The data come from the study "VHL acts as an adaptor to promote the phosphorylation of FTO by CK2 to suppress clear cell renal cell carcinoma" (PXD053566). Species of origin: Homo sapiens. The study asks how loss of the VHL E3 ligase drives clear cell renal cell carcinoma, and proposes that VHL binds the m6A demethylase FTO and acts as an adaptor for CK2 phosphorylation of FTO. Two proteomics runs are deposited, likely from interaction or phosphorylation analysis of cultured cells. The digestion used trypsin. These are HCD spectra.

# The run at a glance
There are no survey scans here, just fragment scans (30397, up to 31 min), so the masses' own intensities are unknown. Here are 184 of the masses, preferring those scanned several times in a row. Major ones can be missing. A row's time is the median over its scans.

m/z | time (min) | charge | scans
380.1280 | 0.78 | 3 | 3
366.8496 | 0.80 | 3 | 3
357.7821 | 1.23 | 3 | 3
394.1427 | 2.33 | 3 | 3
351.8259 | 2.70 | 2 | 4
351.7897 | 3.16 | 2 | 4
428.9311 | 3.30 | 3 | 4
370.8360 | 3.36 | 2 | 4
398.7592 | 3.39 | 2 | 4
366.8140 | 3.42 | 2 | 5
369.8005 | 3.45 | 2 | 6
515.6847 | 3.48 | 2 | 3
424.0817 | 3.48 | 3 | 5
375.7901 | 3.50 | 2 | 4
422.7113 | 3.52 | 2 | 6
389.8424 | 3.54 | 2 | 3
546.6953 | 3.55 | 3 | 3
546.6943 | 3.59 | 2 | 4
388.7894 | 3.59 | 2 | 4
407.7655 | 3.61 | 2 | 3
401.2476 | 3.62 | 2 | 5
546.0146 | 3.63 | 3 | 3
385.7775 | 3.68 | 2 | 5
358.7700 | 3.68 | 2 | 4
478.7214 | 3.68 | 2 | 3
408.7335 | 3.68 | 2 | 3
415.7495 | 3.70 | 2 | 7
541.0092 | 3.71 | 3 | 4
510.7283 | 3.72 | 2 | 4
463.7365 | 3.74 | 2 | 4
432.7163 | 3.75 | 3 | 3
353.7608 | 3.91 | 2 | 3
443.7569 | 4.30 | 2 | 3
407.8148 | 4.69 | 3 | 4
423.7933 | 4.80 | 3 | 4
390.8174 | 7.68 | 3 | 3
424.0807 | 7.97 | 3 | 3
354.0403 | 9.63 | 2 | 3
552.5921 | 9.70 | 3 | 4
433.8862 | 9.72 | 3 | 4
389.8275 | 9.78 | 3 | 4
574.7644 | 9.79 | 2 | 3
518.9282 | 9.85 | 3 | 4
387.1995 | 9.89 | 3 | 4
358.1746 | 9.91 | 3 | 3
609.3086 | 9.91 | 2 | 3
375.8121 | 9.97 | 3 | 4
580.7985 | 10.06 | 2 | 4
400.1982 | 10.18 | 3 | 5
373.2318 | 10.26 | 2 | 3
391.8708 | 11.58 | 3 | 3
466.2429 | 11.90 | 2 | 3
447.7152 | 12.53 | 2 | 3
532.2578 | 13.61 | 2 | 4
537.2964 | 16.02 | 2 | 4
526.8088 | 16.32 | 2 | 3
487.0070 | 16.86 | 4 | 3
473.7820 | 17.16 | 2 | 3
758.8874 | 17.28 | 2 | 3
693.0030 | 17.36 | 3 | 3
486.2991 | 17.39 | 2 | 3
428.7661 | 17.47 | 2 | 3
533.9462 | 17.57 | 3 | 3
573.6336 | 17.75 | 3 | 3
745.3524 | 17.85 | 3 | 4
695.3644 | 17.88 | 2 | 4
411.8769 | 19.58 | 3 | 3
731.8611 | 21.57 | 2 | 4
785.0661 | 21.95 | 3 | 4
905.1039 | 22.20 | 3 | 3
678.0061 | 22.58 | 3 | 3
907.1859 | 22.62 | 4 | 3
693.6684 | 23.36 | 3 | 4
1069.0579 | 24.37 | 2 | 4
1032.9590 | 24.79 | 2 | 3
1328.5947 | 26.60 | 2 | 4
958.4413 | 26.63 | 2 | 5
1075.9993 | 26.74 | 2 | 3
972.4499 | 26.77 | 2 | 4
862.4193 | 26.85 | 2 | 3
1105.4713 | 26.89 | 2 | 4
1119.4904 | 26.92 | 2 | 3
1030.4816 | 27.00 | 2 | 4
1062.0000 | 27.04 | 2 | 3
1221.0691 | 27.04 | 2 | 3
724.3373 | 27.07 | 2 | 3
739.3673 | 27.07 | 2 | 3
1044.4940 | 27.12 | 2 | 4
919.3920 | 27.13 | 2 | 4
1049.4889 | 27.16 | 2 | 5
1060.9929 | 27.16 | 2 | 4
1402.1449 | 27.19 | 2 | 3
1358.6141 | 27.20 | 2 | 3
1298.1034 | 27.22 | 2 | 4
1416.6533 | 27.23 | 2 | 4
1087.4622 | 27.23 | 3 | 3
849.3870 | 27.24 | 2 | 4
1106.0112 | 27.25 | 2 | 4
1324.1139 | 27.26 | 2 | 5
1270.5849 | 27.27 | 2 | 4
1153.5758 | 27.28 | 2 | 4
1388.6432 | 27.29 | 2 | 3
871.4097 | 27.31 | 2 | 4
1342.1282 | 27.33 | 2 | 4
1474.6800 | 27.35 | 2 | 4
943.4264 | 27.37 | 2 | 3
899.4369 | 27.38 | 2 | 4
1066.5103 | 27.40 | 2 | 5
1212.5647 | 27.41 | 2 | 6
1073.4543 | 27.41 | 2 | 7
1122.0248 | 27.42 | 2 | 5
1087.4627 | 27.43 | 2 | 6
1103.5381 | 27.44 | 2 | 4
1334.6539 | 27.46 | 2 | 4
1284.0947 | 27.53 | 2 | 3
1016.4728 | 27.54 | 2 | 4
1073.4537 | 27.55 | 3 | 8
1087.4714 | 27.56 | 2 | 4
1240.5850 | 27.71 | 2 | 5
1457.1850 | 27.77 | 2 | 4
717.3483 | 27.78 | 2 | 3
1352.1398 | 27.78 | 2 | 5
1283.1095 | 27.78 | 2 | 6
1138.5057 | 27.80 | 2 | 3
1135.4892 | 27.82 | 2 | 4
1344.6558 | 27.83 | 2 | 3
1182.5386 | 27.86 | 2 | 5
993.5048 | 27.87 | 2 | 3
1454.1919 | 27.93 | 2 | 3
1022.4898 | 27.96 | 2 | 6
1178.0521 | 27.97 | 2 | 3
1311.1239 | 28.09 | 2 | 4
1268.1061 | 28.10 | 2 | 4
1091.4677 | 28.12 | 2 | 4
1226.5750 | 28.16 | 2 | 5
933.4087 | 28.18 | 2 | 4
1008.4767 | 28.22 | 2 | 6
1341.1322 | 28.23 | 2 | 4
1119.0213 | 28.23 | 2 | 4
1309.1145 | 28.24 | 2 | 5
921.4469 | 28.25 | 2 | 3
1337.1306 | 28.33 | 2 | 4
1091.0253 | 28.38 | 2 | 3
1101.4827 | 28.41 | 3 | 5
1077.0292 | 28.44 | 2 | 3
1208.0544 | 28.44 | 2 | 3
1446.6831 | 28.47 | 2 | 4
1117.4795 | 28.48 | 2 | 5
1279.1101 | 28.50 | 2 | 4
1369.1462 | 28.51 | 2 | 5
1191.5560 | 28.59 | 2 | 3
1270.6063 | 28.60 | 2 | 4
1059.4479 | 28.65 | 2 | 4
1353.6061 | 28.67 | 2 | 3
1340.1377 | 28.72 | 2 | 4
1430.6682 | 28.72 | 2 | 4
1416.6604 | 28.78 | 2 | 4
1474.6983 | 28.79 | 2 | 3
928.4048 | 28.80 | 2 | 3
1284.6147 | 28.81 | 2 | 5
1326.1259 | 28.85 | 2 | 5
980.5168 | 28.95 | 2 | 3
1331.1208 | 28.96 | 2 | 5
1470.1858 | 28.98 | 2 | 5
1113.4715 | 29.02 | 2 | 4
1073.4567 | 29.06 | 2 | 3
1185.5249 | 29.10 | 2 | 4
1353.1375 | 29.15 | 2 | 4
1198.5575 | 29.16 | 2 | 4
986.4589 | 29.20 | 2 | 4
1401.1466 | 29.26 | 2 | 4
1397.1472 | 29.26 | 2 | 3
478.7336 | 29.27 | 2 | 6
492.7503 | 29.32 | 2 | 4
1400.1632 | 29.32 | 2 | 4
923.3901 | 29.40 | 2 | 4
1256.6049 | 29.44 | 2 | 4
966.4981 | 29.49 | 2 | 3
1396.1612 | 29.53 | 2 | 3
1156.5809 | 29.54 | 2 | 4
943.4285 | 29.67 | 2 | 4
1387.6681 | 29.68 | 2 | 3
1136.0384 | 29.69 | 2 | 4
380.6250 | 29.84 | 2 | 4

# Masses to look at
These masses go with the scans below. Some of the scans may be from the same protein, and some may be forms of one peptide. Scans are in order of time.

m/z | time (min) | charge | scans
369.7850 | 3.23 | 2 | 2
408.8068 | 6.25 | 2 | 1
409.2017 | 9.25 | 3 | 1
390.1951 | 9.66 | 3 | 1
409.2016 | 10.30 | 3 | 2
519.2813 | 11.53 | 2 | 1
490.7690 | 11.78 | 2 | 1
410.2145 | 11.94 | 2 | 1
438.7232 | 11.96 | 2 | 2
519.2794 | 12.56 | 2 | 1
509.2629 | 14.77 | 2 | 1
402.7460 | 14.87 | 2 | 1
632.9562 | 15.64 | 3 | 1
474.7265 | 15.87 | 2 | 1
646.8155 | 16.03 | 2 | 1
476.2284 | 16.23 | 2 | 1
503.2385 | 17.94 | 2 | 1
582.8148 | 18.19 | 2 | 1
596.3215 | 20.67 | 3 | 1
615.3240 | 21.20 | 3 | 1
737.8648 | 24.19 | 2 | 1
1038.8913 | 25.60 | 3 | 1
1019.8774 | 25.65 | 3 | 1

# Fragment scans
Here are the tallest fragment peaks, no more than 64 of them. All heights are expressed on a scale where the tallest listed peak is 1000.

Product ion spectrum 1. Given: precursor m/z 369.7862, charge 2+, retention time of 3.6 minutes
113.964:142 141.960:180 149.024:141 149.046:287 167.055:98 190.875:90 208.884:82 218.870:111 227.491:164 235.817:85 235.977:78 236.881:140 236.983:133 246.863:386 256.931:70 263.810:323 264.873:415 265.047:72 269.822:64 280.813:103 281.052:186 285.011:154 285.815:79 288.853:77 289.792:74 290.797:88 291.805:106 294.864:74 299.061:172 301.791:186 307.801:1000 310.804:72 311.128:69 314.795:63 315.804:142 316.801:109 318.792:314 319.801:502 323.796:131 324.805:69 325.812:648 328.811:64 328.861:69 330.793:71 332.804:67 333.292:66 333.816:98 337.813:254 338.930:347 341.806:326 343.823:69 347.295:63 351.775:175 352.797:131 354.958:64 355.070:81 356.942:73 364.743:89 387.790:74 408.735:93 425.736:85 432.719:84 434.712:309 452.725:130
Match: unassigned

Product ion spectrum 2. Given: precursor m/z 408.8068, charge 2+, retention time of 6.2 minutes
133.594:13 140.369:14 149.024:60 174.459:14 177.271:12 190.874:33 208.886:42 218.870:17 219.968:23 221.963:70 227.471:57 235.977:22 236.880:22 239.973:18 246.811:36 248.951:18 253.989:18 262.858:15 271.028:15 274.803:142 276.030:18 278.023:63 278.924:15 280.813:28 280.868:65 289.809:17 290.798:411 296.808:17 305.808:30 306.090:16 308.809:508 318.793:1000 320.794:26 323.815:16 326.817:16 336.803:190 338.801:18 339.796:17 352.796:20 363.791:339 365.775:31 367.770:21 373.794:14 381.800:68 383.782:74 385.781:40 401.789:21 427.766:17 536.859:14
Match: unidentified

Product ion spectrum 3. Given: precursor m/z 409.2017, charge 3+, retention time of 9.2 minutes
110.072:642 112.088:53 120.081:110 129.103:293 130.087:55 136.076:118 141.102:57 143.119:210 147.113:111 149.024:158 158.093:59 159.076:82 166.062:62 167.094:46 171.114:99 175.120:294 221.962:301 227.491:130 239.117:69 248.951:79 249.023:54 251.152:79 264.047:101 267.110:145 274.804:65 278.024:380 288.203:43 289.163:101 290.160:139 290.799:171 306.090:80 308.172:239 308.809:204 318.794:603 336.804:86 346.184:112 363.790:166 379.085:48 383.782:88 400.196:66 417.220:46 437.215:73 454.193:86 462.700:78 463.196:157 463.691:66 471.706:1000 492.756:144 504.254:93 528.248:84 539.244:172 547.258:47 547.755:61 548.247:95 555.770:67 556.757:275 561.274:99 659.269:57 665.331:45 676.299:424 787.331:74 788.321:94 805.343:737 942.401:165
Match: LGIHED(cam)SQNR
Assignment confidence: 70%
Alternative assignments: none of these, probability 30%
Matched peaks:
110.072:642(imm. H) 112.088:53(imm. R-NH3) 120.081:110(none) 129.103:293(none) 130.087:55(none) 136.076:118(none) 141.102:57(none) 143.119:210(a2) 147.113:111(none) 149.024:158(none) 158.093:59(y1-NH3) 159.076:82(none) 166.062:62(none) 167.094:46(none) 171.114:99(b2) 175.120:294(y1) 221.962:301(none) 227.491:130(none) 239.117:69(none) 248.951:79(none) 249.023:54(none) 251.152:79(internal IH) 264.047:101(none) 267.110:145(internal HE) 274.804:65(none) 278.024:380(none) 288.203:43(none) 289.163:101(y2) 290.160:139(none) 290.799:171(none) 306.090:80(none) 308.172:239(internal GIH) 308.809:204(none) 318.794:603(none) 336.804:86(none) 346.184:112(none) 363.790:166(none) 379.085:48(none) 383.782:88(none) 400.196:66(y3-NH3) 417.220:46(y3) 437.215:73(internal GIHE) 454.193:86(none) 462.700:78(y7-H2O++) 463.196:157(y7-NH3++) 463.691:66(none) 471.706:1000(y7++) 492.756:144(none) 504.254:93(y4) 528.248:84(y8++) 539.244:172(none) 547.258:47(none) 547.755:61(y9-H2O++) 548.247:95(y9-NH3++) 555.770:67(none) 556.757:275(y9++) 561.274:99(none) 659.269:57(y5-NH3) 665.331:45(none) 676.299:424(y5) 787.331:74(y6-H2O) 788.321:94(y6-NH3) 805.343:737(y6) 942.401:165(y7)

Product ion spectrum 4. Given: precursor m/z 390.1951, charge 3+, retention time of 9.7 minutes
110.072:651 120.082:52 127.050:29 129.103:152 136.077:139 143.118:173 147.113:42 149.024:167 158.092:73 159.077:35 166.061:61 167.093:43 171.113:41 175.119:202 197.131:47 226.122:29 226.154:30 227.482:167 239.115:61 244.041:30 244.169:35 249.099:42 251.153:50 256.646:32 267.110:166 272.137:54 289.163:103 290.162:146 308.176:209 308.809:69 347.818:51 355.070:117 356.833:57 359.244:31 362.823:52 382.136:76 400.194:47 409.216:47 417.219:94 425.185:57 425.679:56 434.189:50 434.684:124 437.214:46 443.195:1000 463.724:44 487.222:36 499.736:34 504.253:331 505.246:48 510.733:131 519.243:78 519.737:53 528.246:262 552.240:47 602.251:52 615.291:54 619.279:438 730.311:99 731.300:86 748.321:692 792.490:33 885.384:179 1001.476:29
Match: LGIHEDSQNR
Assignment confidence: 99%
Matched peaks:
110.072:651(imm. H) 120.082:52(none) 127.050:29(none) 129.103:152(none) 136.077:139(none) 143.118:173(a2) 147.113:42(none) 149.024:167(none) 158.092:73(y1-NH3) 159.077:35(none) 166.061:61(none) 167.093:43(none) 171.113:41(b2) 175.119:202(y1) 197.131:47(none) 226.122:29(none) 226.154:30(none) 227.482:167(none) 239.115:61(internal HE-CO) 244.041:30(none) 244.169:35(none) 249.099:42(internal HE-H2O) 251.153:50(none) 256.646:32(none) 267.110:166(internal HE) 272.137:54(y2-NH3) 289.163:103(y2) 290.162:146(none) 308.176:209(none) 308.809:69(none) 347.818:51(none) 355.070:117(none) 356.833:57(none) 359.244:31(none) 362.823:52(none) 382.136:76(internal HED) 400.194:47(y3-NH3) 409.216:47(none) 417.219:94(y3) 425.185:57(none) 425.679:56(none) 434.189:50(y7-H2O++) 434.684:124(y7-NH3++) 437.214:46(internal GIHE) 443.195:1000(y7++) 463.724:44(none) 487.222:36(y4-NH3) 499.736:34(y8++) 504.253:331(y4) 505.246:48(none) 510.733:131(none) 519.243:78(y9-H2O++) 519.737:53(y9-NH3++) 528.246:262(y9++) 552.240:47(none) 602.251:52(y5-NH3) 615.291:54(none) 619.279:438(y5) 730.311:99(y6-H2O) 731.300:86(y6-NH3) 748.321:692(y6) 792.490:33(none) 885.384:179(y7) 1001.476:29(none)

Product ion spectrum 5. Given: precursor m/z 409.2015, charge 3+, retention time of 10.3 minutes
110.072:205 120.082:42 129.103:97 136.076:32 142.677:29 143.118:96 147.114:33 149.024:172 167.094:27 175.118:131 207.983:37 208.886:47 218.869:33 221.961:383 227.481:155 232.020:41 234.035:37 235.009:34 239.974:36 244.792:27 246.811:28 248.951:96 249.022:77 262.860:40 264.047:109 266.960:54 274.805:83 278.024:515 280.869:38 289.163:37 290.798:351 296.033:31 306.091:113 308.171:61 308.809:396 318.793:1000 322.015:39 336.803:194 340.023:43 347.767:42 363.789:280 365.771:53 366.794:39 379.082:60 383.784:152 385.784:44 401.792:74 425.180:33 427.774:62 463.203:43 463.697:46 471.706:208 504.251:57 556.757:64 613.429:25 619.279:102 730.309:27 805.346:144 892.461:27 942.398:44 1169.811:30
Against scan 4, this peptide measures about 57.02 Da heavier. Shared peaks include that scan's y1, y2, y4 and y5. Shifted by that mass, divided by the ion's charge: that scan's y6 to 805.346, y7 to 942.398, y7++ to 471.706, y9++ to 556.757.
Match: LGIHE(cam)DSQNR
Assignment confidence: 60%
Alternative assignments: LGIH(cam)EDSQNR, probability 10%; none of these, probability 30%
Localization is not certain.
Matched peaks (best match):
110.072:205(imm. H) 120.082:42(none) 129.103:97(none) 136.076:32(none) 142.677:29(none) 143.118:96(a2) 147.114:33(none) 149.024:172(none) 167.094:27(none) 175.118:131(y1) 207.983:37(none) 208.886:47(none) 218.869:33(none) 221.961:383(none) 227.481:155(none) 232.020:41(none) 234.035:37(none) 235.009:34(none) 239.974:36(none) 244.792:27(none) 246.811:28(none) 248.951:96(none) 249.022:77(none) 262.860:40(none) 264.047:109(none) 266.960:54(none) 274.805:83(none) 278.024:515(none) 280.869:38(none) 289.163:37(y2) 290.798:351(none) 296.033:31(none) 306.091:113(none) 308.171:61(none) 308.809:396(none) 318.793:1000(none) 322.015:39(none) 336.803:194(none) 340.023:43(none) 347.767:42(none) 363.789:280(none) 365.771:53(none) 366.794:39(none) 379.082:60(none) 383.784:152(none) 385.784:44(none) 401.792:74(none) 425.180:33(none) 427.774:62(none) 463.203:43(none) 463.697:46(none) 471.706:208(y7++) 504.251:57(y4) 556.757:64(y9++) 613.429:25(none) 619.279:102(y5) 730.309:27(none) 805.346:144(y6) 892.461:27(none) 942.398:44(y7) 1169.811:30(none)

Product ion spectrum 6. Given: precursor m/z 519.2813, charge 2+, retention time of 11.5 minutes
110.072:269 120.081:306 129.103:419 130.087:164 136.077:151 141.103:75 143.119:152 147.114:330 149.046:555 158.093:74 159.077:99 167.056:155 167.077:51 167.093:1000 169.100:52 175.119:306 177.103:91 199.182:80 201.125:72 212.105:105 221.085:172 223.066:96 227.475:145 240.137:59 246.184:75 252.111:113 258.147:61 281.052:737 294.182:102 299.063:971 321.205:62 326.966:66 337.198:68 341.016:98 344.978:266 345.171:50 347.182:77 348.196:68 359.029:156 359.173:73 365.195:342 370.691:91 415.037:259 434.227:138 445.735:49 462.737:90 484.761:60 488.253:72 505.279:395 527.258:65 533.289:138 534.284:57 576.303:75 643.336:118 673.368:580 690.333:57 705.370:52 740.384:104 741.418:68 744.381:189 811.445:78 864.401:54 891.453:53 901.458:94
Match: IGH(cam)PAPNFK
Assignment confidence: 90%
Matched peaks:
110.072:269(imm. H) 120.081:306(imm. F) 129.103:419(y1-H2O) 130.087:164(y1-NH3) 136.077:151(none) 141.103:75(none) 143.119:152(a2) 147.114:330(y1) 149.046:555(none) 158.093:74(none) 159.077:99(none) 167.056:155(none) 167.077:51(none) 167.093:1000(none) 169.100:52(none) 175.119:306(none) 177.103:91(none) 199.182:80(none) 201.125:72(none) 212.105:105(none) 221.085:172(none) 223.066:96(none) 227.475:145(none) 240.137:59(none) 246.184:75(none) 252.111:113(none) 258.147:61(none) 281.052:737(none) 294.182:102(y2) 299.063:971(none) 321.205:62(none) 326.966:66(none) 337.198:68(a3) 341.016:98(none) 344.978:266(none) 345.171:50(none) 347.182:77(b3-H2O) 348.196:68(none) 359.029:156(none) 359.173:73(internal PNF) 365.195:342(b3) 370.691:91(none) 415.037:259(none) 434.227:138(y7++) 445.735:49(none) 462.737:90(y8++) 484.761:60(none) 488.253:72(y4-NH3) 505.279:395(y4) 527.258:65(none) 533.289:138(b5) 534.284:57(none) 576.303:75(y5) 643.336:118(none) 673.368:580(y6) 690.333:57(none) 705.370:52(none) 740.384:104(none) 741.418:68(none) 744.381:189(b7) 811.445:78(none) 864.401:54(none) 891.453:53(b8) 901.458:94(none)

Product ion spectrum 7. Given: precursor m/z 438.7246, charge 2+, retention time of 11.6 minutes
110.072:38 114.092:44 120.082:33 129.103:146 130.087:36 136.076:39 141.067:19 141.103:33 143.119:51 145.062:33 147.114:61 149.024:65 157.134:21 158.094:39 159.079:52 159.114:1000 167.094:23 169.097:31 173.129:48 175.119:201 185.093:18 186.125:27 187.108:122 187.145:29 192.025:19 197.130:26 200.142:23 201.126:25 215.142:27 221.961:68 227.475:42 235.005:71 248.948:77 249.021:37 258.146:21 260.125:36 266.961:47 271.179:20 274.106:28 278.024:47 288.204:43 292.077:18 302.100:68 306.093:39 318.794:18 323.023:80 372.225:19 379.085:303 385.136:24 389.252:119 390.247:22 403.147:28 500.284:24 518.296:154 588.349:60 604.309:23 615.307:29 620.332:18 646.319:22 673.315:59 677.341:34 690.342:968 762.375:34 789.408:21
Match: SVD(cam)ETLR
Assignment confidence: 90%
Matched peaks:
110.072:38(none) 114.092:44(none) 120.082:33(none) 129.103:146(none) 130.087:36(none) 136.076:39(none) 141.067:19(none) 141.103:33(none) 143.119:51(none) 145.062:33(none) 147.114:61(none) 149.024:65(none) 157.134:21(none) 158.094:39(y1-NH3) 159.079:52(none) 159.114:1000(a2) 167.094:23(none) 169.097:31(b2-H2O) 173.129:48(none) 175.119:201(y1) 185.093:18(none) 186.125:27(none) 187.108:122(b2) 187.145:29(internal TL-CO) 192.025:19(none) 197.130:26(internal TL-H2O) 200.142:23(none) 201.126:25(none) 215.142:27(internal TL) 221.961:68(none) 227.475:42(none) 235.005:71(none) 248.948:77(none) 249.021:37(none) 258.146:21(none) 260.125:36(none) 266.961:47(none) 271.179:20(y2-NH3) 274.106:28(internal D(cam)E-CO) 278.024:47(none) 288.204:43(y2) 292.077:18(none) 302.100:68(internal D(cam)E) 306.093:39(none) 318.794:18(none) 323.023:80(none) 372.225:19(y3-NH3) 379.085:303(none) 385.136:24(internal D(cam)ET-H2O) 389.252:119(y3) 390.247:22(none) 403.147:28(internal D(cam)ET) 500.284:24(y4-H2O) 518.296:154(y4) 588.349:60(none) 604.309:23(none) 615.307:29(none) 620.332:18(none) 646.319:22(none) 673.315:59(y5-NH3) 677.341:34(none) 690.342:968(y5) 762.375:34(none) 789.408:21(y6)

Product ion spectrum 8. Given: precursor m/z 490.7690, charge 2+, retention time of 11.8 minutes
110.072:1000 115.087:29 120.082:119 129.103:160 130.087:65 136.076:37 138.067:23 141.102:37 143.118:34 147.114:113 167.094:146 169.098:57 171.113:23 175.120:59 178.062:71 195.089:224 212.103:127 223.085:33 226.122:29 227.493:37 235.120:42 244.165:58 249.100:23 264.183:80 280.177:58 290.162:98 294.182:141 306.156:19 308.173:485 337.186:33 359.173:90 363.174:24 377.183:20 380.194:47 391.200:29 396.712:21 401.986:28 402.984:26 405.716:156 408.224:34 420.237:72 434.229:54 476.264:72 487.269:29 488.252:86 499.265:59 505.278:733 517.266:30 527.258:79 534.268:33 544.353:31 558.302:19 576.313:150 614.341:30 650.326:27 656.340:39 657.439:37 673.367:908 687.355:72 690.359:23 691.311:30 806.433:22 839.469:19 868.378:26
Relative to scan 6, the neutral mass is about 57.02 Da lighter. Recurring here: that scan's y1, y2, y4, y5 and y6. Shifted by that mass, divided by the ion's charge: scan 6's b3 to 308.173, b5 to 476.264, b7 to 687.355, y7++ to 405.716, y8++ to 434.229.
Match: IGHPAPNFK
Assignment confidence: 99%
Matched peaks:
110.072:1000(imm. H) 115.087:29(none) 120.082:119(imm. F) 129.103:160(y1-H2O) 130.087:65(y1-NH3) 136.076:37(none) 138.067:23(none) 141.102:37(internal PA-CO) 143.118:34(a2) 147.114:113(y1) 167.094:146(internal GH-CO) 169.098:57(internal PA) 171.113:23(b2) 175.120:59(none) 178.062:71(none) 195.089:224(internal GH) 212.103:127(internal PN) 223.085:33(none) 226.122:29(none) 227.493:37(none) 235.120:42(internal HP) 244.165:58(none) 249.100:23(none) 264.183:80(none) 280.177:58(a3) 290.162:98(b3-H2O) 294.182:141(y2) 306.156:19(internal HPA) 308.173:485(b3) 337.186:33(y6++) 359.173:90(internal PNF) 363.174:24(none) 377.183:20(none) 380.194:47(internal PAPN) 391.200:29(y3-NH3) 396.712:21(none) 401.986:28(none) 402.984:26(none) 405.716:156(y7++) 408.224:34(y3) 420.237:72(none) 434.229:54(y8++) 476.264:72(b5) 487.269:29(y4-H2O) 488.252:86(y4-NH3) 499.265:59(none) 505.278:733(y4) 517.266:30(none) 527.258:79(none) 534.268:33(none) 544.353:31(none) 558.302:19(none) 576.313:150(y5) 614.341:30(none) 650.326:27(none) 656.340:39(y6-NH3) 657.439:37(none) 673.367:908(y6) 687.355:72(b7) 690.359:23(none) 691.311:30(none) 806.433:22(none) 839.469:19(none) 868.378:26(none)

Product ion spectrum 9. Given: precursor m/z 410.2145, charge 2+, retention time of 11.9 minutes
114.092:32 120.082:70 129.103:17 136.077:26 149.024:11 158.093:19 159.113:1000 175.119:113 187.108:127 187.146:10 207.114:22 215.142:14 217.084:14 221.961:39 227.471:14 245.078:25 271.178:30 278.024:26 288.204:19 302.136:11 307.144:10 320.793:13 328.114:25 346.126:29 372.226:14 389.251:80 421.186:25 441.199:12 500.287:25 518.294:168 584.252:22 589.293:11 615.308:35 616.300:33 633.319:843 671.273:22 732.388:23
Compared with scan 7, this peptide measures about 57.02 Da lighter. Shared peaks include scan 7's b2, y1, y2, y3 and y4. Moved by the same mass: that scan's y5 to 633.319, y6 to 732.388.
Match: SVDETLR
Assignment confidence: 99%
Matched peaks:
114.092:32(none) 120.082:70(none) 129.103:17(none) 136.077:26(none) 149.024:11(none) 158.093:19(y1-NH3) 159.113:1000(a2) 175.119:113(y1) 187.108:127(b2) 187.146:10(internal TL-CO) 207.114:22(none) 215.142:14(internal TL) 217.084:14(internal DE-CO) 221.961:39(none) 227.471:14(none) 245.078:25(internal DE) 271.178:30(y2-NH3) 278.024:26(none) 288.204:19(y2) 302.136:11(b3) 307.144:10(none) 320.793:13(none) 328.114:25(internal DET-H2O) 346.126:29(internal DET) 372.226:14(y3-NH3) 389.251:80(y3) 421.186:25(none) 441.199:12(none) 500.287:25(y4-H2O) 518.294:168(y4) 584.252:22(none) 589.293:11(none) 615.308:35(y5-H2O) 616.300:33(y5-NH3) 633.319:843(y5) 671.273:22(none) 732.388:23(y6)

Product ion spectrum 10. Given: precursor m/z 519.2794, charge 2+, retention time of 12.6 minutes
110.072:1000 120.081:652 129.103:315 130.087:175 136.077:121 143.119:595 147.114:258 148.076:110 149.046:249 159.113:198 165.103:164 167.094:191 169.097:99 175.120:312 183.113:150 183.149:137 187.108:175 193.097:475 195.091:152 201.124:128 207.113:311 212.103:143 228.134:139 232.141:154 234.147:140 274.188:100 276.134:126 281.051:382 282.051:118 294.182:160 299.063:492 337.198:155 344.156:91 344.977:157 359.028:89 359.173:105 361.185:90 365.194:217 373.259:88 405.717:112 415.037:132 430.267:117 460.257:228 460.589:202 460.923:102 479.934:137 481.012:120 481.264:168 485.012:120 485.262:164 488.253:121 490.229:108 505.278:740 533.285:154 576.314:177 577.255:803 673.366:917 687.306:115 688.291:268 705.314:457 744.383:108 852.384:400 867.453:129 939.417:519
The same precursor as scan 6. A modification may sit on another residue here, which would move the fragments between the two sites. Recurring here: that scan's b3, b5, b7, y1, y2, y4, y5 and y6.
Match: (cam)-IGHPAPNFK
Assignment confidence: 85%
Alternative assignments: none of these, probability 15%
Matched peaks:
110.072:1000(imm. H) 120.081:652(imm. F) 129.103:315(y1-H2O) 130.087:175(y1-NH3) 136.077:121(none) 143.119:595(a1) 147.114:258(y1) 148.076:110(none) 149.046:249(none) 159.113:198(none) 165.103:164(none) 167.094:191(none) 169.097:99(none) 175.120:312(none) 183.113:150(none) 183.149:137(none) 187.108:175(none) 193.097:475(none) 195.091:152(none) 201.124:128(none) 207.113:311(none) 212.103:143(none) 228.134:139(b2) 232.141:154(none) 234.147:140(none) 274.188:100(none) 276.134:126(none) 281.051:382(none) 282.051:118(none) 294.182:160(y2) 299.063:492(none) 337.198:155(a3) 344.156:91(none) 344.977:157(none) 359.028:89(none) 359.173:105(internal PNF) 361.185:90(none) 365.194:217(b3) 373.259:88(none) 405.717:112(y7++) 415.037:132(none) 430.267:117(none) 460.257:228(none) 460.589:202(none) 460.923:102(none) 479.934:137(none) 481.012:120(none) 481.264:168(none) 485.012:120(none) 485.262:164(none) 488.253:121(y4-NH3) 490.229:108(none) 505.278:740(y4) 533.285:154(b5) 576.314:177(y5) 577.255:803(none) 673.366:917(y6) 687.306:115(none) 688.291:268(none) 705.314:457(none) 744.383:108(b7) 852.384:400(none) 867.453:129(y8) 939.417:519(none)

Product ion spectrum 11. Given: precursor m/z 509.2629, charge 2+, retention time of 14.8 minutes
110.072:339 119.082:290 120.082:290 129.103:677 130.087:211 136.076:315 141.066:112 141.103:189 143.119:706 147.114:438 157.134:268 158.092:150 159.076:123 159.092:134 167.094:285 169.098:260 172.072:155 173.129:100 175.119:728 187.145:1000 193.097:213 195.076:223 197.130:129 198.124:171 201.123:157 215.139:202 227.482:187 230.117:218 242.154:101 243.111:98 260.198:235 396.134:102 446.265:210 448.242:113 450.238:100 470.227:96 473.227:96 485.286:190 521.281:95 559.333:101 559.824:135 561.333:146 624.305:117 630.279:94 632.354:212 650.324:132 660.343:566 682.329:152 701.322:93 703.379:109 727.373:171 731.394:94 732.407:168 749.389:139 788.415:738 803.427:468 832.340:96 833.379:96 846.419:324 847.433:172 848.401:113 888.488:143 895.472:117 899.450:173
Match: not identified

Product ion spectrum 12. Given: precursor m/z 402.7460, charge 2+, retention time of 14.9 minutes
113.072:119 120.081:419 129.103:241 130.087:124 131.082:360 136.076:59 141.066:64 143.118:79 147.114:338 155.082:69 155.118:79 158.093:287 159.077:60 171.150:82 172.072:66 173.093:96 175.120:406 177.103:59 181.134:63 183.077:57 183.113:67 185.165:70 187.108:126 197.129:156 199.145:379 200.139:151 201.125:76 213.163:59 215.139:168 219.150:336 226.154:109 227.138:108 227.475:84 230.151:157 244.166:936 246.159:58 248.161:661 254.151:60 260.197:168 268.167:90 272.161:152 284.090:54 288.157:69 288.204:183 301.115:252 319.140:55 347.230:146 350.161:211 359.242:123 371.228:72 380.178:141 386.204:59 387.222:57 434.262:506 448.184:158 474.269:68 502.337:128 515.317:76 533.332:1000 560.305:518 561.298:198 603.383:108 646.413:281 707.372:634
Match: (cam)-TLVSVTK
Assignment confidence: 85%
Alternative assignments: none of these, probability 15%
Matched peaks:
113.072:119(none) 120.081:419(none) 129.103:241(y1-H2O) 130.087:124(y1-NH3) 131.082:360(a1) 136.076:59(none) 141.066:64(none) 143.118:79(none) 147.114:338(y1) 155.082:69(none) 155.118:79(none) 158.093:287(none) 159.077:60(b1) 171.150:82(none) 172.072:66(none) 173.093:96(none) 175.120:406(none) 177.103:59(none) 181.134:63(none) 183.077:57(none) 183.113:67(none) 185.165:70(none) 187.108:126(none) 197.129:156(none) 199.145:379(none) 200.139:151(none) 201.125:76(none) 213.163:59(none) 215.139:168(none) 219.150:336(none) 226.154:109(none) 227.138:108(none) 227.475:84(none) 230.151:157(y2-H2O) 244.166:936(a2) 246.159:58(none) 248.161:661(y2) 254.151:60(b2-H2O) 260.197:168(none) 268.167:90(none) 272.161:152(b2) 284.090:54(none) 288.157:69(internal SVT) 288.204:183(none) 301.115:252(none) 319.140:55(none) 347.230:146(y3) 350.161:211(none) 359.242:123(none) 371.228:72(b3) 380.178:141(none) 386.204:59(none) 387.222:57(internal VSVT) 434.262:506(y4) 448.184:158(none) 474.269:68(none) 502.337:128(none) 515.317:76(y5-H2O) 533.332:1000(y5) 560.305:518(none) 561.298:198(none) 603.383:108(none) 646.413:281(y6) 707.372:634(none)

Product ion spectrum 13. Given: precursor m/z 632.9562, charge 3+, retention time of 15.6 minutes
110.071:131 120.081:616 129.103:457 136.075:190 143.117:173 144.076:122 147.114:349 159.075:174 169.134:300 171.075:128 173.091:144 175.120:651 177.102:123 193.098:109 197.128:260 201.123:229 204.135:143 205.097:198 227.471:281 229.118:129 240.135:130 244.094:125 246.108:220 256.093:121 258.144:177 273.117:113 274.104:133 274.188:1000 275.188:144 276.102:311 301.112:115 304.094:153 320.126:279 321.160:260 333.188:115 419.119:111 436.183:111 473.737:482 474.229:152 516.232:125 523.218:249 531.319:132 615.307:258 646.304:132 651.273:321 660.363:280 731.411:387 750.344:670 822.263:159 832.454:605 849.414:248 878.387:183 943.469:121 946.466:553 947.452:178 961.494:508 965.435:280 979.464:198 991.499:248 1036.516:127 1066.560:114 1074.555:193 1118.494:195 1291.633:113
Match: no reliable match

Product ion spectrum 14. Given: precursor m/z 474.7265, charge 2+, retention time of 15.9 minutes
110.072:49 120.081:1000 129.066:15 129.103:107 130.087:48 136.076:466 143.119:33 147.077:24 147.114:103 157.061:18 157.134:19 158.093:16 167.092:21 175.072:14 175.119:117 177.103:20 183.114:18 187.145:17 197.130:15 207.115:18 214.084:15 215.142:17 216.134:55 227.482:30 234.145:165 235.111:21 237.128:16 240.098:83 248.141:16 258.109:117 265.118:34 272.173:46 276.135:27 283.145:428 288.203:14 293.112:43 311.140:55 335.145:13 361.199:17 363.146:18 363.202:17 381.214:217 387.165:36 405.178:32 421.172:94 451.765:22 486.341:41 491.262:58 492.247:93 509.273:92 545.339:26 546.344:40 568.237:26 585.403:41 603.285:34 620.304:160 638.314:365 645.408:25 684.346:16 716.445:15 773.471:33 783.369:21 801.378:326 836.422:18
Match: FYEQFSK
Assignment confidence: 99%
Matched peaks:
110.072:49(none) 120.081:1000(imm. F) 129.066:15(none) 129.103:107(y1-H2O) 130.087:48(y1-NH3) 136.076:466(imm. Y) 143.119:33(none) 147.077:24(none) 147.114:103(y1) 157.061:18(none) 157.134:19(none) 158.093:16(none) 167.092:21(none) 175.072:14(none) 175.119:117(none) 177.103:20(none) 183.114:18(none) 187.145:17(none) 197.130:15(none) 207.115:18(none) 214.084:15(none) 215.142:17(none) 216.134:55(y2-H2O) 227.482:30(none) 234.145:165(y2) 235.111:21(none) 237.128:16(none) 240.098:83(internal EQ-H2O) 248.141:16(internal QF-CO) 258.109:117(internal EQ) 265.118:34(internal YE-CO) 272.173:46(none) 276.135:27(internal QF) 283.145:428(a2) 288.203:14(none) 293.112:43(internal YE) 311.140:55(b2) 335.145:13(none) 361.199:17(none) 363.146:18(none) 363.202:17(y3-H2O) 381.214:217(y3) 387.165:36(internal EQF-H2O) 405.178:32(internal EQF) 421.172:94(internal YEQ) 451.765:22(none) 486.341:41(none) 491.262:58(y4-H2O) 492.247:93(y4-NH3) 509.273:92(y4) 545.339:26(none) 546.344:40(none) 568.237:26(b4) 585.403:41(none) 603.285:34(none) 620.304:160(y5-H2O) 638.314:365(y5) 645.408:25(none) 684.346:16(none) 716.445:15(none) 773.471:33(none) 783.369:21(y6-H2O) 801.378:326(y6) 836.422:18(none)

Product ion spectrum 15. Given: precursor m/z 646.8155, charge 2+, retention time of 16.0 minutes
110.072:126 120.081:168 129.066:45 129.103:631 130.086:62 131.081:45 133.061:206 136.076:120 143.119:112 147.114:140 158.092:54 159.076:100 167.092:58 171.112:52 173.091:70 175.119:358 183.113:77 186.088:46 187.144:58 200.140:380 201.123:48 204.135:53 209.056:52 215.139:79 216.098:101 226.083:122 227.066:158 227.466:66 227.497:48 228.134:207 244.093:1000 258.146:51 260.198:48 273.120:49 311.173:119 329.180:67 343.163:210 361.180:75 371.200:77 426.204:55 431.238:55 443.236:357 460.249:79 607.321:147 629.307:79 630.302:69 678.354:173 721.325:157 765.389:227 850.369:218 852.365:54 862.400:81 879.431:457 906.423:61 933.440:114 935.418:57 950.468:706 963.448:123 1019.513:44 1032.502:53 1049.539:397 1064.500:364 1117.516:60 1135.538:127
Match: DQVANSAFVE(cam)R
Assignment confidence: 90%
Matched peaks:
110.072:126(none) 120.081:168(imm. F) 129.066:45(none) 129.103:631(none) 130.086:62(none) 131.081:45(internal SA-CO) 133.061:206(none) 136.076:120(none) 143.119:112(internal VA-CO) 147.114:140(none) 158.092:54(y1-NH3) 159.076:100(internal SA) 167.092:58(none) 171.112:52(internal VA) 173.091:70(none) 175.119:358(y1) 183.113:77(none) 186.088:46(internal AN) 187.144:58(none) 200.140:380(internal QV-CO) 201.123:48(none) 204.135:53(none) 209.056:52(none) 215.139:79(none) 216.098:101(a2) 226.083:122(b2-H2O) 227.066:158(b2-NH3) 227.466:66(none) 227.497:48(none) 228.134:207(internal QV) 244.093:1000(b2) 258.146:51(none) 260.198:48(none) 273.120:49(internal ANS) 311.173:119(none) 329.180:67(none) 343.163:210(b3) 361.180:75(y2) 371.200:77(none) 426.204:55(none) 431.238:55(none) 443.236:357(none) 460.249:79(y3) 607.321:147(y4) 629.307:79(none) 630.302:69(none) 678.354:173(y5) 721.325:157(none) 765.389:227(y6) 850.369:218(none) 852.365:54(none) 862.400:81(y7-NH3) 879.431:457(y7) 906.423:61(none) 933.440:114(y8-NH3) 935.418:57(none) 950.468:706(y8) 963.448:123(none) 1019.513:44(none) 1032.502:53(y9-NH3) 1049.539:397(y9) 1064.500:364(none) 1117.516:60(none) 1135.538:127(none)

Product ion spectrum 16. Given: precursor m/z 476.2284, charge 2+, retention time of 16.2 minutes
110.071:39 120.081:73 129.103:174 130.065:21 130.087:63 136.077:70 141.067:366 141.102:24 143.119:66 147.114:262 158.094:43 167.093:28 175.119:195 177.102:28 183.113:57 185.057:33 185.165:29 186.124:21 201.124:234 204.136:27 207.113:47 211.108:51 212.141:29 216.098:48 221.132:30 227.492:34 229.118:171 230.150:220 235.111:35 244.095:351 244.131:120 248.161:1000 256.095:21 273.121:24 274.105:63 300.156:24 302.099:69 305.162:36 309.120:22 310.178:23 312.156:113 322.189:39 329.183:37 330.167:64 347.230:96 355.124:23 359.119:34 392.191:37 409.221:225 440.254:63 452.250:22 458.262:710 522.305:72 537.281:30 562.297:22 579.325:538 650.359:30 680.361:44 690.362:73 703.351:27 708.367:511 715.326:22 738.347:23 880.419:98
Match: AD(cam)EGISFR
Assignment confidence: 90%
Matched peaks:
110.071:39(none) 120.081:73(imm. F) 129.103:174(none) 130.065:21(none) 130.087:63(none) 136.077:70(none) 141.067:366(none) 141.102:24(none) 143.119:66(none) 147.114:262(none) 158.094:43(y1-NH3) 167.093:28(none) 175.119:195(y1) 177.102:28(none) 183.113:57(none) 185.057:33(none) 185.165:29(none) 186.124:21(none) 201.124:234(none) 204.136:27(none) 207.113:47(none) 211.108:51(none) 212.141:29(none) 216.098:48(a2) 221.132:30(none) 227.492:34(none) 229.118:171(none) 230.150:220(none) 235.111:35(none) 244.095:351(b2) 244.131:120(none) 248.161:1000(none) 256.095:21(none) 273.121:24(none) 274.105:63(none) 300.156:24(internal EGI) 302.099:69(none) 305.162:36(y2-NH3) 309.120:22(none) 310.178:23(none) 312.156:113(none) 322.189:39(y2) 329.183:37(none) 330.167:64(none) 347.230:96(none) 355.124:23(b3-H2O) 359.119:34(internal D(cam)EG) 392.191:37(y3-NH3) 409.221:225(y3) 440.254:63(none) 452.250:22(none) 458.262:710(none) 522.305:72(y4) 537.281:30(none) 562.297:22(y5-NH3) 579.325:538(y5) 650.359:30(none) 680.361:44(none) 690.362:73(y6-H2O) 703.351:27(none) 708.367:511(y6) 715.326:22(none) 738.347:23(none) 880.419:98(y7)

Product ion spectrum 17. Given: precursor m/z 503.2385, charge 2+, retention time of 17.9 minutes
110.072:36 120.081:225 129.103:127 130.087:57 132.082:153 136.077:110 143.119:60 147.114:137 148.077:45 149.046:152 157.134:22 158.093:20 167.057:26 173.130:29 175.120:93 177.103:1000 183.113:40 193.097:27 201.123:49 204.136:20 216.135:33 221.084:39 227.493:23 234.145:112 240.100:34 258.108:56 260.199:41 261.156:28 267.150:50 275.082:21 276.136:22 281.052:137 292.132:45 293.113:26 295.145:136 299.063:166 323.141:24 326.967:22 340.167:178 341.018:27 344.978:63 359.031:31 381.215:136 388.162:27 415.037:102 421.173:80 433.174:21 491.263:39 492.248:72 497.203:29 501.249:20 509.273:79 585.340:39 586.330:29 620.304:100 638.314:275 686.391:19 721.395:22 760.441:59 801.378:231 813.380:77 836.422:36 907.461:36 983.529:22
Relative to scan 14, this peptide measures about 57.02 Da heavier. Recurring here: scan 14's y1, y2, y3, y4, y5 and y6.
Match: (cam)-FYEQFSK
Assignment confidence: 90%
Matched peaks:
110.072:36(none) 120.081:225(imm. F) 129.103:127(y1-H2O) 130.087:57(y1-NH3) 132.082:153(none) 136.077:110(imm. Y) 143.119:60(none) 147.114:137(y1) 148.077:45(none) 149.046:152(none) 157.134:22(none) 158.093:20(none) 167.057:26(none) 173.130:29(none) 175.120:93(none) 177.103:1000(a1) 183.113:40(none) 193.097:27(none) 201.123:49(none) 204.136:20(none) 216.135:33(y2-H2O) 221.084:39(none) 227.493:23(none) 234.145:112(y2) 240.100:34(internal EQ-H2O) 258.108:56(internal EQ) 260.199:41(none) 261.156:28(none) 267.150:50(none) 275.082:21(none) 276.136:22(internal QF) 281.052:137(none) 292.132:45(none) 293.113:26(internal YE) 295.145:136(none) 299.063:166(none) 323.141:24(none) 326.967:22(none) 340.167:178(a2) 341.018:27(none) 344.978:63(none) 359.031:31(none) 381.215:136(y3) 388.162:27(none) 415.037:102(none) 421.173:80(internal YEQ) 433.174:21(none) 491.263:39(y4-H2O) 492.248:72(y4-NH3) 497.203:29(b3) 501.249:20(none) 509.273:79(y4) 585.340:39(none) 586.330:29(none) 620.304:100(y5-H2O) 638.314:275(y5) 686.391:19(none) 721.395:22(none) 760.441:59(none) 801.378:231(y6) 813.380:77(none) 836.422:36(none) 907.461:36(none) 983.529:22(none)

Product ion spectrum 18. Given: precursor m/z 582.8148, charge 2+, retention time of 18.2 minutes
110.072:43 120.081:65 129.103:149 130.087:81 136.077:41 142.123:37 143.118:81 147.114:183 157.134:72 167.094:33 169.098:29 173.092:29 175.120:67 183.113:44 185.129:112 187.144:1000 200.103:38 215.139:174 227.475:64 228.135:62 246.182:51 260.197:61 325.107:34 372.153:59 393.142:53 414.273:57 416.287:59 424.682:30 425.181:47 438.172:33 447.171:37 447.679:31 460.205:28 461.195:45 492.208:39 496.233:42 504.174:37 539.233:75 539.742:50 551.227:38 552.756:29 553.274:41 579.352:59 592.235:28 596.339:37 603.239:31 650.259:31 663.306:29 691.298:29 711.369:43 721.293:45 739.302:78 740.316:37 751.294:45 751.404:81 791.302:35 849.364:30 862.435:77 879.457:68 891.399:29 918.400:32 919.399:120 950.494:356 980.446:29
Match: TIAQD(cam)YGVLK
Assignment confidence: 90%
Matched peaks:
110.072:43(none) 120.081:65(none) 129.103:149(y1-H2O) 130.087:81(y1-NH3) 136.077:41(imm. Y) 142.123:37(none) 143.118:81(none) 147.114:183(y1) 157.134:72(internal IA-CO) 167.094:33(none) 169.098:29(none) 173.092:29(none) 175.120:67(none) 183.113:44(none) 185.129:112(internal IA) 187.144:1000(a2) 200.103:38(internal AQ) 215.139:174(b2) 227.475:64(none) 228.135:62(none) 246.182:51(none) 260.197:61(y2) 325.107:34(none) 372.153:59(internal AQD(cam)) 393.142:53(internal D(cam)YG) 414.273:57(none) 416.287:59(y4) 424.682:30(none) 425.181:47(none) 438.172:33(none) 447.171:37(none) 447.679:31(none) 460.205:28(none) 461.195:45(none) 492.208:39(internal D(cam)YGV) 496.233:42(none) 504.174:37(none) 539.233:75(none) 539.742:50(none) 551.227:38(none) 552.756:29(none) 553.274:41(none) 579.352:59(y5) 592.235:28(none) 596.339:37(none) 603.239:31(none) 650.259:31(none) 663.306:29(none) 691.298:29(none) 711.369:43(none) 721.293:45(none) 739.302:78(none) 740.316:37(none) 751.294:45(none) 751.404:81(y6) 791.302:35(none) 849.364:30(none) 862.435:77(y7-NH3) 879.457:68(y7) 891.399:29(none) 918.400:32(none) 919.399:120(none) 950.494:356(y8) 980.446:29(none)

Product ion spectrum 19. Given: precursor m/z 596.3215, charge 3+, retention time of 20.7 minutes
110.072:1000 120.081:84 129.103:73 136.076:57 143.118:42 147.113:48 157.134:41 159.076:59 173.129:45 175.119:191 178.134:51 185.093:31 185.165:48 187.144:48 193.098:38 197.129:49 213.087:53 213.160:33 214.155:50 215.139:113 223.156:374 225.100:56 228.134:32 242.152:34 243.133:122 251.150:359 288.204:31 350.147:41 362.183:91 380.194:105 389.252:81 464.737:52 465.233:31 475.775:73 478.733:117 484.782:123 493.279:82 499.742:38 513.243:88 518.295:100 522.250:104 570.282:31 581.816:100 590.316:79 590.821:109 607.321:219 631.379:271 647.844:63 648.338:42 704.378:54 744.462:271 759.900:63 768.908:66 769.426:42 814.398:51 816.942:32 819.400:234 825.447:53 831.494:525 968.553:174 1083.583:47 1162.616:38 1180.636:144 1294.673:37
Match: HLEINPDHSIIETLR
Assignment confidence: 99%
Matched peaks:
110.072:1000(imm. H) 120.081:84(none) 129.103:73(none) 136.076:57(none) 143.118:42(none) 147.113:48(none) 157.134:41(none) 159.076:59(none) 173.129:45(none) 175.119:191(y1) 178.134:51(none) 185.093:31(internal PD-CO) 185.165:48(none) 187.144:48(internal TL-CO) 193.098:38(none) 197.129:49(internal TL-H2O) 213.087:53(internal PD) 213.160:33(none) 214.155:50(none) 215.139:113(internal TL) 223.156:374(a2) 225.100:56(internal HS) 228.134:32(internal IN) 242.152:34(none) 243.133:122(internal LE) 251.150:359(b2) 288.204:31(y2) 350.147:41(internal PDH) 362.183:91(b3-H2O) 380.194:105(b3) 389.252:81(y3) 464.737:52(none) 465.233:31(none) 475.775:73(y8-H2O++) 478.733:117(b8++) 484.782:123(y8++) 493.279:82(b4) 499.742:38(none) 513.243:88(b9-H2O++) 518.295:100(y4) 522.250:104(b9++) 570.282:31(b10-NH3++) 581.816:100(y10-H2O++) 590.316:79(precursor-H2O+++) 590.821:109(y10++) 607.321:219(b5) 631.379:271(y5) 647.844:63(y11++) 648.338:42(none) 704.378:54(b6) 744.462:271(y6) 759.900:63(y13-H2O++) 768.908:66(y13++) 769.426:42(none) 814.398:51(none) 816.942:32(y14-NH3++) 819.400:234(b7) 825.447:53(y14++) 831.494:525(y7) 968.553:174(y8) 1083.583:47(y9) 1162.616:38(y10-H2O) 1180.636:144(y10) 1294.673:37(y11)

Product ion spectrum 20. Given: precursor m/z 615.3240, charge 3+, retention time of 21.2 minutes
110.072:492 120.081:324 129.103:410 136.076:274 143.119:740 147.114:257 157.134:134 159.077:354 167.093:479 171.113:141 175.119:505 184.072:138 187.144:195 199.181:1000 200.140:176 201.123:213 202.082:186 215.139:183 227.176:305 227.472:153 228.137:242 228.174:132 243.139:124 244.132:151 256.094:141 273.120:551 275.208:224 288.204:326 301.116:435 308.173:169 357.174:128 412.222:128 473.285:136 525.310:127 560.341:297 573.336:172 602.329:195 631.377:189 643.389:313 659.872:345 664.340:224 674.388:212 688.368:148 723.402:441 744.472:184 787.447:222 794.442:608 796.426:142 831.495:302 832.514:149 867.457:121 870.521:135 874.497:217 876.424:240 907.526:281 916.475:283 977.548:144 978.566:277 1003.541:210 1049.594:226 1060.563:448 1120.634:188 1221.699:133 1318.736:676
Match: H(cam)LEINPDHSIIETLR
Assignment confidence: 30%
Alternative assignments: (cam)-HLEINPDHSIIETLR, probability 10%; none of these, probability 60%
Localization is not certain.
Matched peaks (best match):
110.072:492(imm. H) 120.081:324(none) 129.103:410(none) 136.076:274(none) 143.119:740(none) 147.114:257(none) 157.134:134(none) 159.077:354(none) 167.093:479(a1) 171.113:141(none) 175.119:505(y1) 184.072:138(none) 187.144:195(none) 199.181:1000(none) 200.140:176(none) 201.123:213(none) 202.082:186(none) 215.139:183(none) 227.176:305(none) 227.472:153(none) 228.137:242(none) 228.174:132(none) 243.139:124(none) 244.132:151(none) 256.094:141(none) 273.120:551(none) 275.208:224(none) 288.204:326(y2) 301.116:435(none) 308.173:169(b2) 357.174:128(none) 412.222:128(none) 473.285:136(none) 525.310:127(none) 560.341:297(none) 573.336:172(none) 602.329:195(none) 631.377:189(y5) 643.389:313(none) 659.872:345(none) 664.340:224(b5) 674.388:212(none) 688.368:148(none) 723.402:441(none) 744.472:184(y6) 787.447:222(none) 794.442:608(none) 796.426:142(none) 831.495:302(y7) 832.514:149(none) 867.457:121(none) 870.521:135(none) 874.497:217(none) 876.424:240(b7) 907.526:281(none) 916.475:283(none) 977.548:144(none) 978.566:277(none) 1003.541:210(none) 1049.594:226(none) 1060.563:448(none) 1120.634:188(none) 1221.699:133(none) 1318.736:676(none)

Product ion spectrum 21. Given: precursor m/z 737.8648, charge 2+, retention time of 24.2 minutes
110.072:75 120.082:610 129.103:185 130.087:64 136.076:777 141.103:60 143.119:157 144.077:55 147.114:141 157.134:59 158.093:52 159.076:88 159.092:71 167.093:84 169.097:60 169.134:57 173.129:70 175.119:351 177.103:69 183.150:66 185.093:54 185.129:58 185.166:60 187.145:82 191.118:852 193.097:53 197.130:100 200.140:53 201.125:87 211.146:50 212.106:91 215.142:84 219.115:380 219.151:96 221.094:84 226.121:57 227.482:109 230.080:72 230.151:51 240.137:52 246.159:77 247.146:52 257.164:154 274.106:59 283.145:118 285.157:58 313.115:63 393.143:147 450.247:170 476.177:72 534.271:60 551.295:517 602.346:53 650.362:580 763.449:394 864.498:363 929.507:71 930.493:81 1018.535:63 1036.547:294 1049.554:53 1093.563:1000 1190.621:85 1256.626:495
Match: AFYGD(cam)TLVTGFAR
Assignment confidence: 90%
Matched peaks:
110.072:75(none) 120.082:610(imm. F) 129.103:185(none) 130.087:64(none) 136.076:777(imm. Y) 141.103:60(none) 143.119:157(none) 144.077:55(none) 147.114:141(none) 157.134:59(none) 158.093:52(y1-NH3) 159.076:88(internal TG) 159.092:71(none) 167.093:84(none) 169.097:60(none) 169.134:57(none) 173.129:70(internal VT-CO) 175.119:351(y1) 177.103:69(none) 183.150:66(none) 185.093:54(none) 185.129:58(none) 185.166:60(none) 187.145:82(none) 191.118:852(a2) 193.097:53(internal YG-CO) 197.130:100(none) 200.140:53(none) 201.125:87(internal VT) 211.146:50(none) 212.106:91(none) 215.142:84(none) 219.115:380(b2) 219.151:96(none) 221.094:84(internal YG) 226.121:57(none) 227.482:109(none) 230.080:72(internal GD(cam)) 230.151:51(none) 240.137:52(none) 246.159:77(y2) 247.146:52(none) 257.164:154(none) 274.106:59(internal D(cam)T) 283.145:118(none) 285.157:58(none) 313.115:63(none) 393.143:147(internal YGD(cam)) 450.247:170(y4) 476.177:72(none) 534.271:60(y5-NH3) 551.295:517(y5) 602.346:53(none) 650.362:580(y6) 763.449:394(y7) 864.498:363(y8) 929.507:71(none) 930.493:81(none) 1018.535:63(y9-H2O) 1036.547:294(y9) 1049.554:53(none) 1093.563:1000(y10) 1190.621:85(none) 1256.626:495(y11)

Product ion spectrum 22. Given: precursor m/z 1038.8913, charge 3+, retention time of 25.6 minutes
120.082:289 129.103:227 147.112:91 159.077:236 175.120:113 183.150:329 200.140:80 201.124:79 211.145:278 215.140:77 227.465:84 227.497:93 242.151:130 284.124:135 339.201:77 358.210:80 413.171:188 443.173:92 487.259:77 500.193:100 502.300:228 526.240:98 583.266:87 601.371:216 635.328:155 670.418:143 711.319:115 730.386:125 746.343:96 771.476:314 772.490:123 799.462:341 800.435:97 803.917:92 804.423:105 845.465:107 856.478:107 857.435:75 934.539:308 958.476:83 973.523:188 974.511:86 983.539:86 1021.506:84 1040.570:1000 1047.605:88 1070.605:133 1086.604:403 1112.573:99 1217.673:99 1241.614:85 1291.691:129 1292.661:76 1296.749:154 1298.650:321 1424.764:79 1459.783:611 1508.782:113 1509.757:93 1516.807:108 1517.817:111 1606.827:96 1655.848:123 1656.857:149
Match: KLDVTIEPSEE(cam)PLFPADELYGIVGANLK
Assignment confidence: 30%
Alternative assignments: KLDVTIEPSE(cam)EPLFPADELYGIVGANLK, probability 10%; none of these, probability 60%
Localization is not certain.
Matched peaks (best match):
120.082:289(imm. F) 129.103:227(y1-H2O) 147.112:91(y1) 159.077:236(none) 175.120:113(none) 183.150:329(none) 200.140:80(none) 201.124:79(none) 211.145:278(none) 215.140:77(none) 227.465:84(none) 227.497:93(none) 242.151:130(none) 284.124:135(internal PAD) 339.201:77(b3-H2O) 358.210:80(internal PLF) 413.171:188(none) 443.173:92(none) 487.259:77(none) 500.193:100(none) 502.300:228(y5) 526.240:98(none) 583.266:87(none) 601.371:216(y6) 635.328:155(none) 670.418:143(b6) 711.319:115(none) 730.386:125(y14++) 746.343:96(none) 771.476:314(y8) 772.490:123(none) 799.462:341(b7) 800.435:97(none) 803.917:92(y15++) 804.423:105(y15++ isotope) 845.465:107(none) 856.478:107(none) 857.435:75(none) 934.539:308(y9) 958.476:83(none) 973.523:188(none) 974.511:86(none) 983.539:86(b9) 1021.506:84(none) 1040.570:1000(none) 1047.605:88(y10) 1070.605:133(none) 1086.604:403(none) 1112.573:99(b10) 1217.673:99(none) 1241.614:85(none) 1291.691:129(y12) 1292.661:76(none) 1296.749:154(none) 1298.650:321(b11) 1424.764:79(none) 1459.783:611(y14) 1508.782:113(b13) 1509.757:93(none) 1516.807:108(none) 1517.817:111(none) 1606.827:96(y15) 1655.848:123(b14) 1656.857:149(b14 isotope)

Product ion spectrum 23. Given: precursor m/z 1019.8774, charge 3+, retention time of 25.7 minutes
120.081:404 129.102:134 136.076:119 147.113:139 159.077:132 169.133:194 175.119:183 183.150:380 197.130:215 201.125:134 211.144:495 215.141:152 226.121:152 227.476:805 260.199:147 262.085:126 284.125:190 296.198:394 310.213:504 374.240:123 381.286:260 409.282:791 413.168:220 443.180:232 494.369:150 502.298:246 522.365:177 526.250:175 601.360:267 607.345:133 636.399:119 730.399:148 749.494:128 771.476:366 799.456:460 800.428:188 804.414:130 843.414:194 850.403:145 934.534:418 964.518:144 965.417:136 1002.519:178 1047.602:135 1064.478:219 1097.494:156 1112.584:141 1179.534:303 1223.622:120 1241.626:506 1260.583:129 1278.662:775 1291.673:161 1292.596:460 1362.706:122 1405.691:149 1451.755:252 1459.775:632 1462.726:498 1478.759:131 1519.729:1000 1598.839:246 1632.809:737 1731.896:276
Match: KLDVTIEPSEEPLFPADELYGIVGANLK
Assignment confidence: 99%
Matched peaks:
120.081:404(imm. F) 129.102:134(y1-H2O) 136.076:119(imm. Y) 147.113:139(y1) 159.077:132(none) 169.133:194(none) 175.119:183(none) 183.150:380(none) 197.130:215(none) 201.125:134(none) 211.144:495(none) 215.141:152(none) 226.121:152(none) 227.476:805(none) 260.199:147(y2) 262.085:126(none) 284.125:190(internal PAD) 296.198:394(none) 310.213:504(none) 374.240:123(y3) 381.286:260(none) 409.282:791(none) 413.168:220(internal PADE) 443.180:232(internal EPSE) 494.369:150(none) 502.298:246(y5) 522.365:177(none) 526.250:175(internal PADEL) 601.360:267(y6) 607.345:133(none) 636.399:119(none) 730.399:148(y14++) 749.494:128(none) 771.476:366(y8) 799.456:460(b7) 800.428:188(none) 804.414:130(none) 843.414:194(none) 850.403:145(none) 934.534:418(y9) 964.518:144(y18-H2O++) 965.417:136(none) 1002.519:178(none) 1047.602:135(y10) 1064.478:219(none) 1097.494:156(none) 1112.584:141(b10) 1179.534:303(none) 1223.622:120(b11-H2O) 1241.626:506(b11) 1260.583:129(none) 1278.662:775(b23++) 1291.673:161(y12) 1292.596:460(none) 1362.706:122(y13) 1405.691:149(none) 1451.755:252(b13) 1459.775:632(y14) 1462.726:498(none) 1478.759:131(none) 1519.729:1000(none) 1598.839:246(b14) 1632.809:737(none) 1731.896:276(none)

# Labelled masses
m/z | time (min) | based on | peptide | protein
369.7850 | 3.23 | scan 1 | unassigned | -
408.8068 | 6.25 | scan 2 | unassigned | -
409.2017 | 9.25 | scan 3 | LGIHED(cam)SQNR (uncertain) | HSP90AA1, if the peptide is right
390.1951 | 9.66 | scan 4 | LGIHEDSQNR | HSP90AA1
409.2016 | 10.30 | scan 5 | LGIHE(cam)DSQNR (uncertain) | HSP90AA1, if the peptide is right
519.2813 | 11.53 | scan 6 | IGH(cam)PAPNFK | PRDX1
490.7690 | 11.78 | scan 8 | IGHPAPNFK | PRDX1
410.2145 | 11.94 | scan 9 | SVDETLR | PRDX1 (or a close relative)
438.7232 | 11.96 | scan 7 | SVD(cam)ETLR | PRDX1 (or a close relative)
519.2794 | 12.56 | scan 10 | (cam)-IGHPAPNFK | PRDX1
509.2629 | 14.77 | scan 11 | unassigned | -
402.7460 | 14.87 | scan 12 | (cam)-TLVSVTK | HSP90AA1 (or a close relative)
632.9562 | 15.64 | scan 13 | unassigned | -
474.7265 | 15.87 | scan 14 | FYEQFSK | HSP90AA1
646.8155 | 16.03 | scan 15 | DQVANSAFVE(cam)R | HSP90AA1
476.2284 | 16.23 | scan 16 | AD(cam)EGISFR | PRDX1
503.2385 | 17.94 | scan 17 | (cam)-FYEQFSK | HSP90AA1
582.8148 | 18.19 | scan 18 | TIAQD(cam)YGVLK | PRDX1
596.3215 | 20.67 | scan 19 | HLEINPDHSIIETLR | HSP90AA1
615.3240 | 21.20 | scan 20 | H(cam)LEINPDHSIIETLR (only a guess) | HSP90AA1, if the peptide is right
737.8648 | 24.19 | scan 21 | AFYGD(cam)TLVTGFAR | MCCC2
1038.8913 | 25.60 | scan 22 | KLDVTIEPSEE(cam)PLFPADELYGIVGANLK (only a guess) | MCCC2, if the peptide is right
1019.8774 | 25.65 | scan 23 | KLDVTIEPSEEPLFPADELYGIVGANLK | MCCC2

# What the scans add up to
- Scans 4, 12, 14, 15, 17 and 19: 5 peptides of Heat shock protein HSP 90-alpha (HSP90AA1, P07900). These scans cover residues 437-443, 447-456, 500-510, 540-546 and 633-647 of its 732 residues. 1 of the peptides could also come from a close relative. Scans 3, 5 and 20 may belong here too.
- Scans 6, 7, 8, 9, 10, 16 and 18: 4 peptides of Peroxiredoxin-1 (PRDX1, Q06830). These scans cover residues 8-16, 111-128 and 152-158 of its 199 residues. 1 of the peptides could also come from a close relative.
- Scans 21 and 23: 2 peptides of Methylcrotonoyl-CoA carboxylase beta chain, mitochondrial (MCCC2, Q9HCC0). These scans cover residues 299-326 and 349-361 of its 563 residues. Scan 22 may belong here too.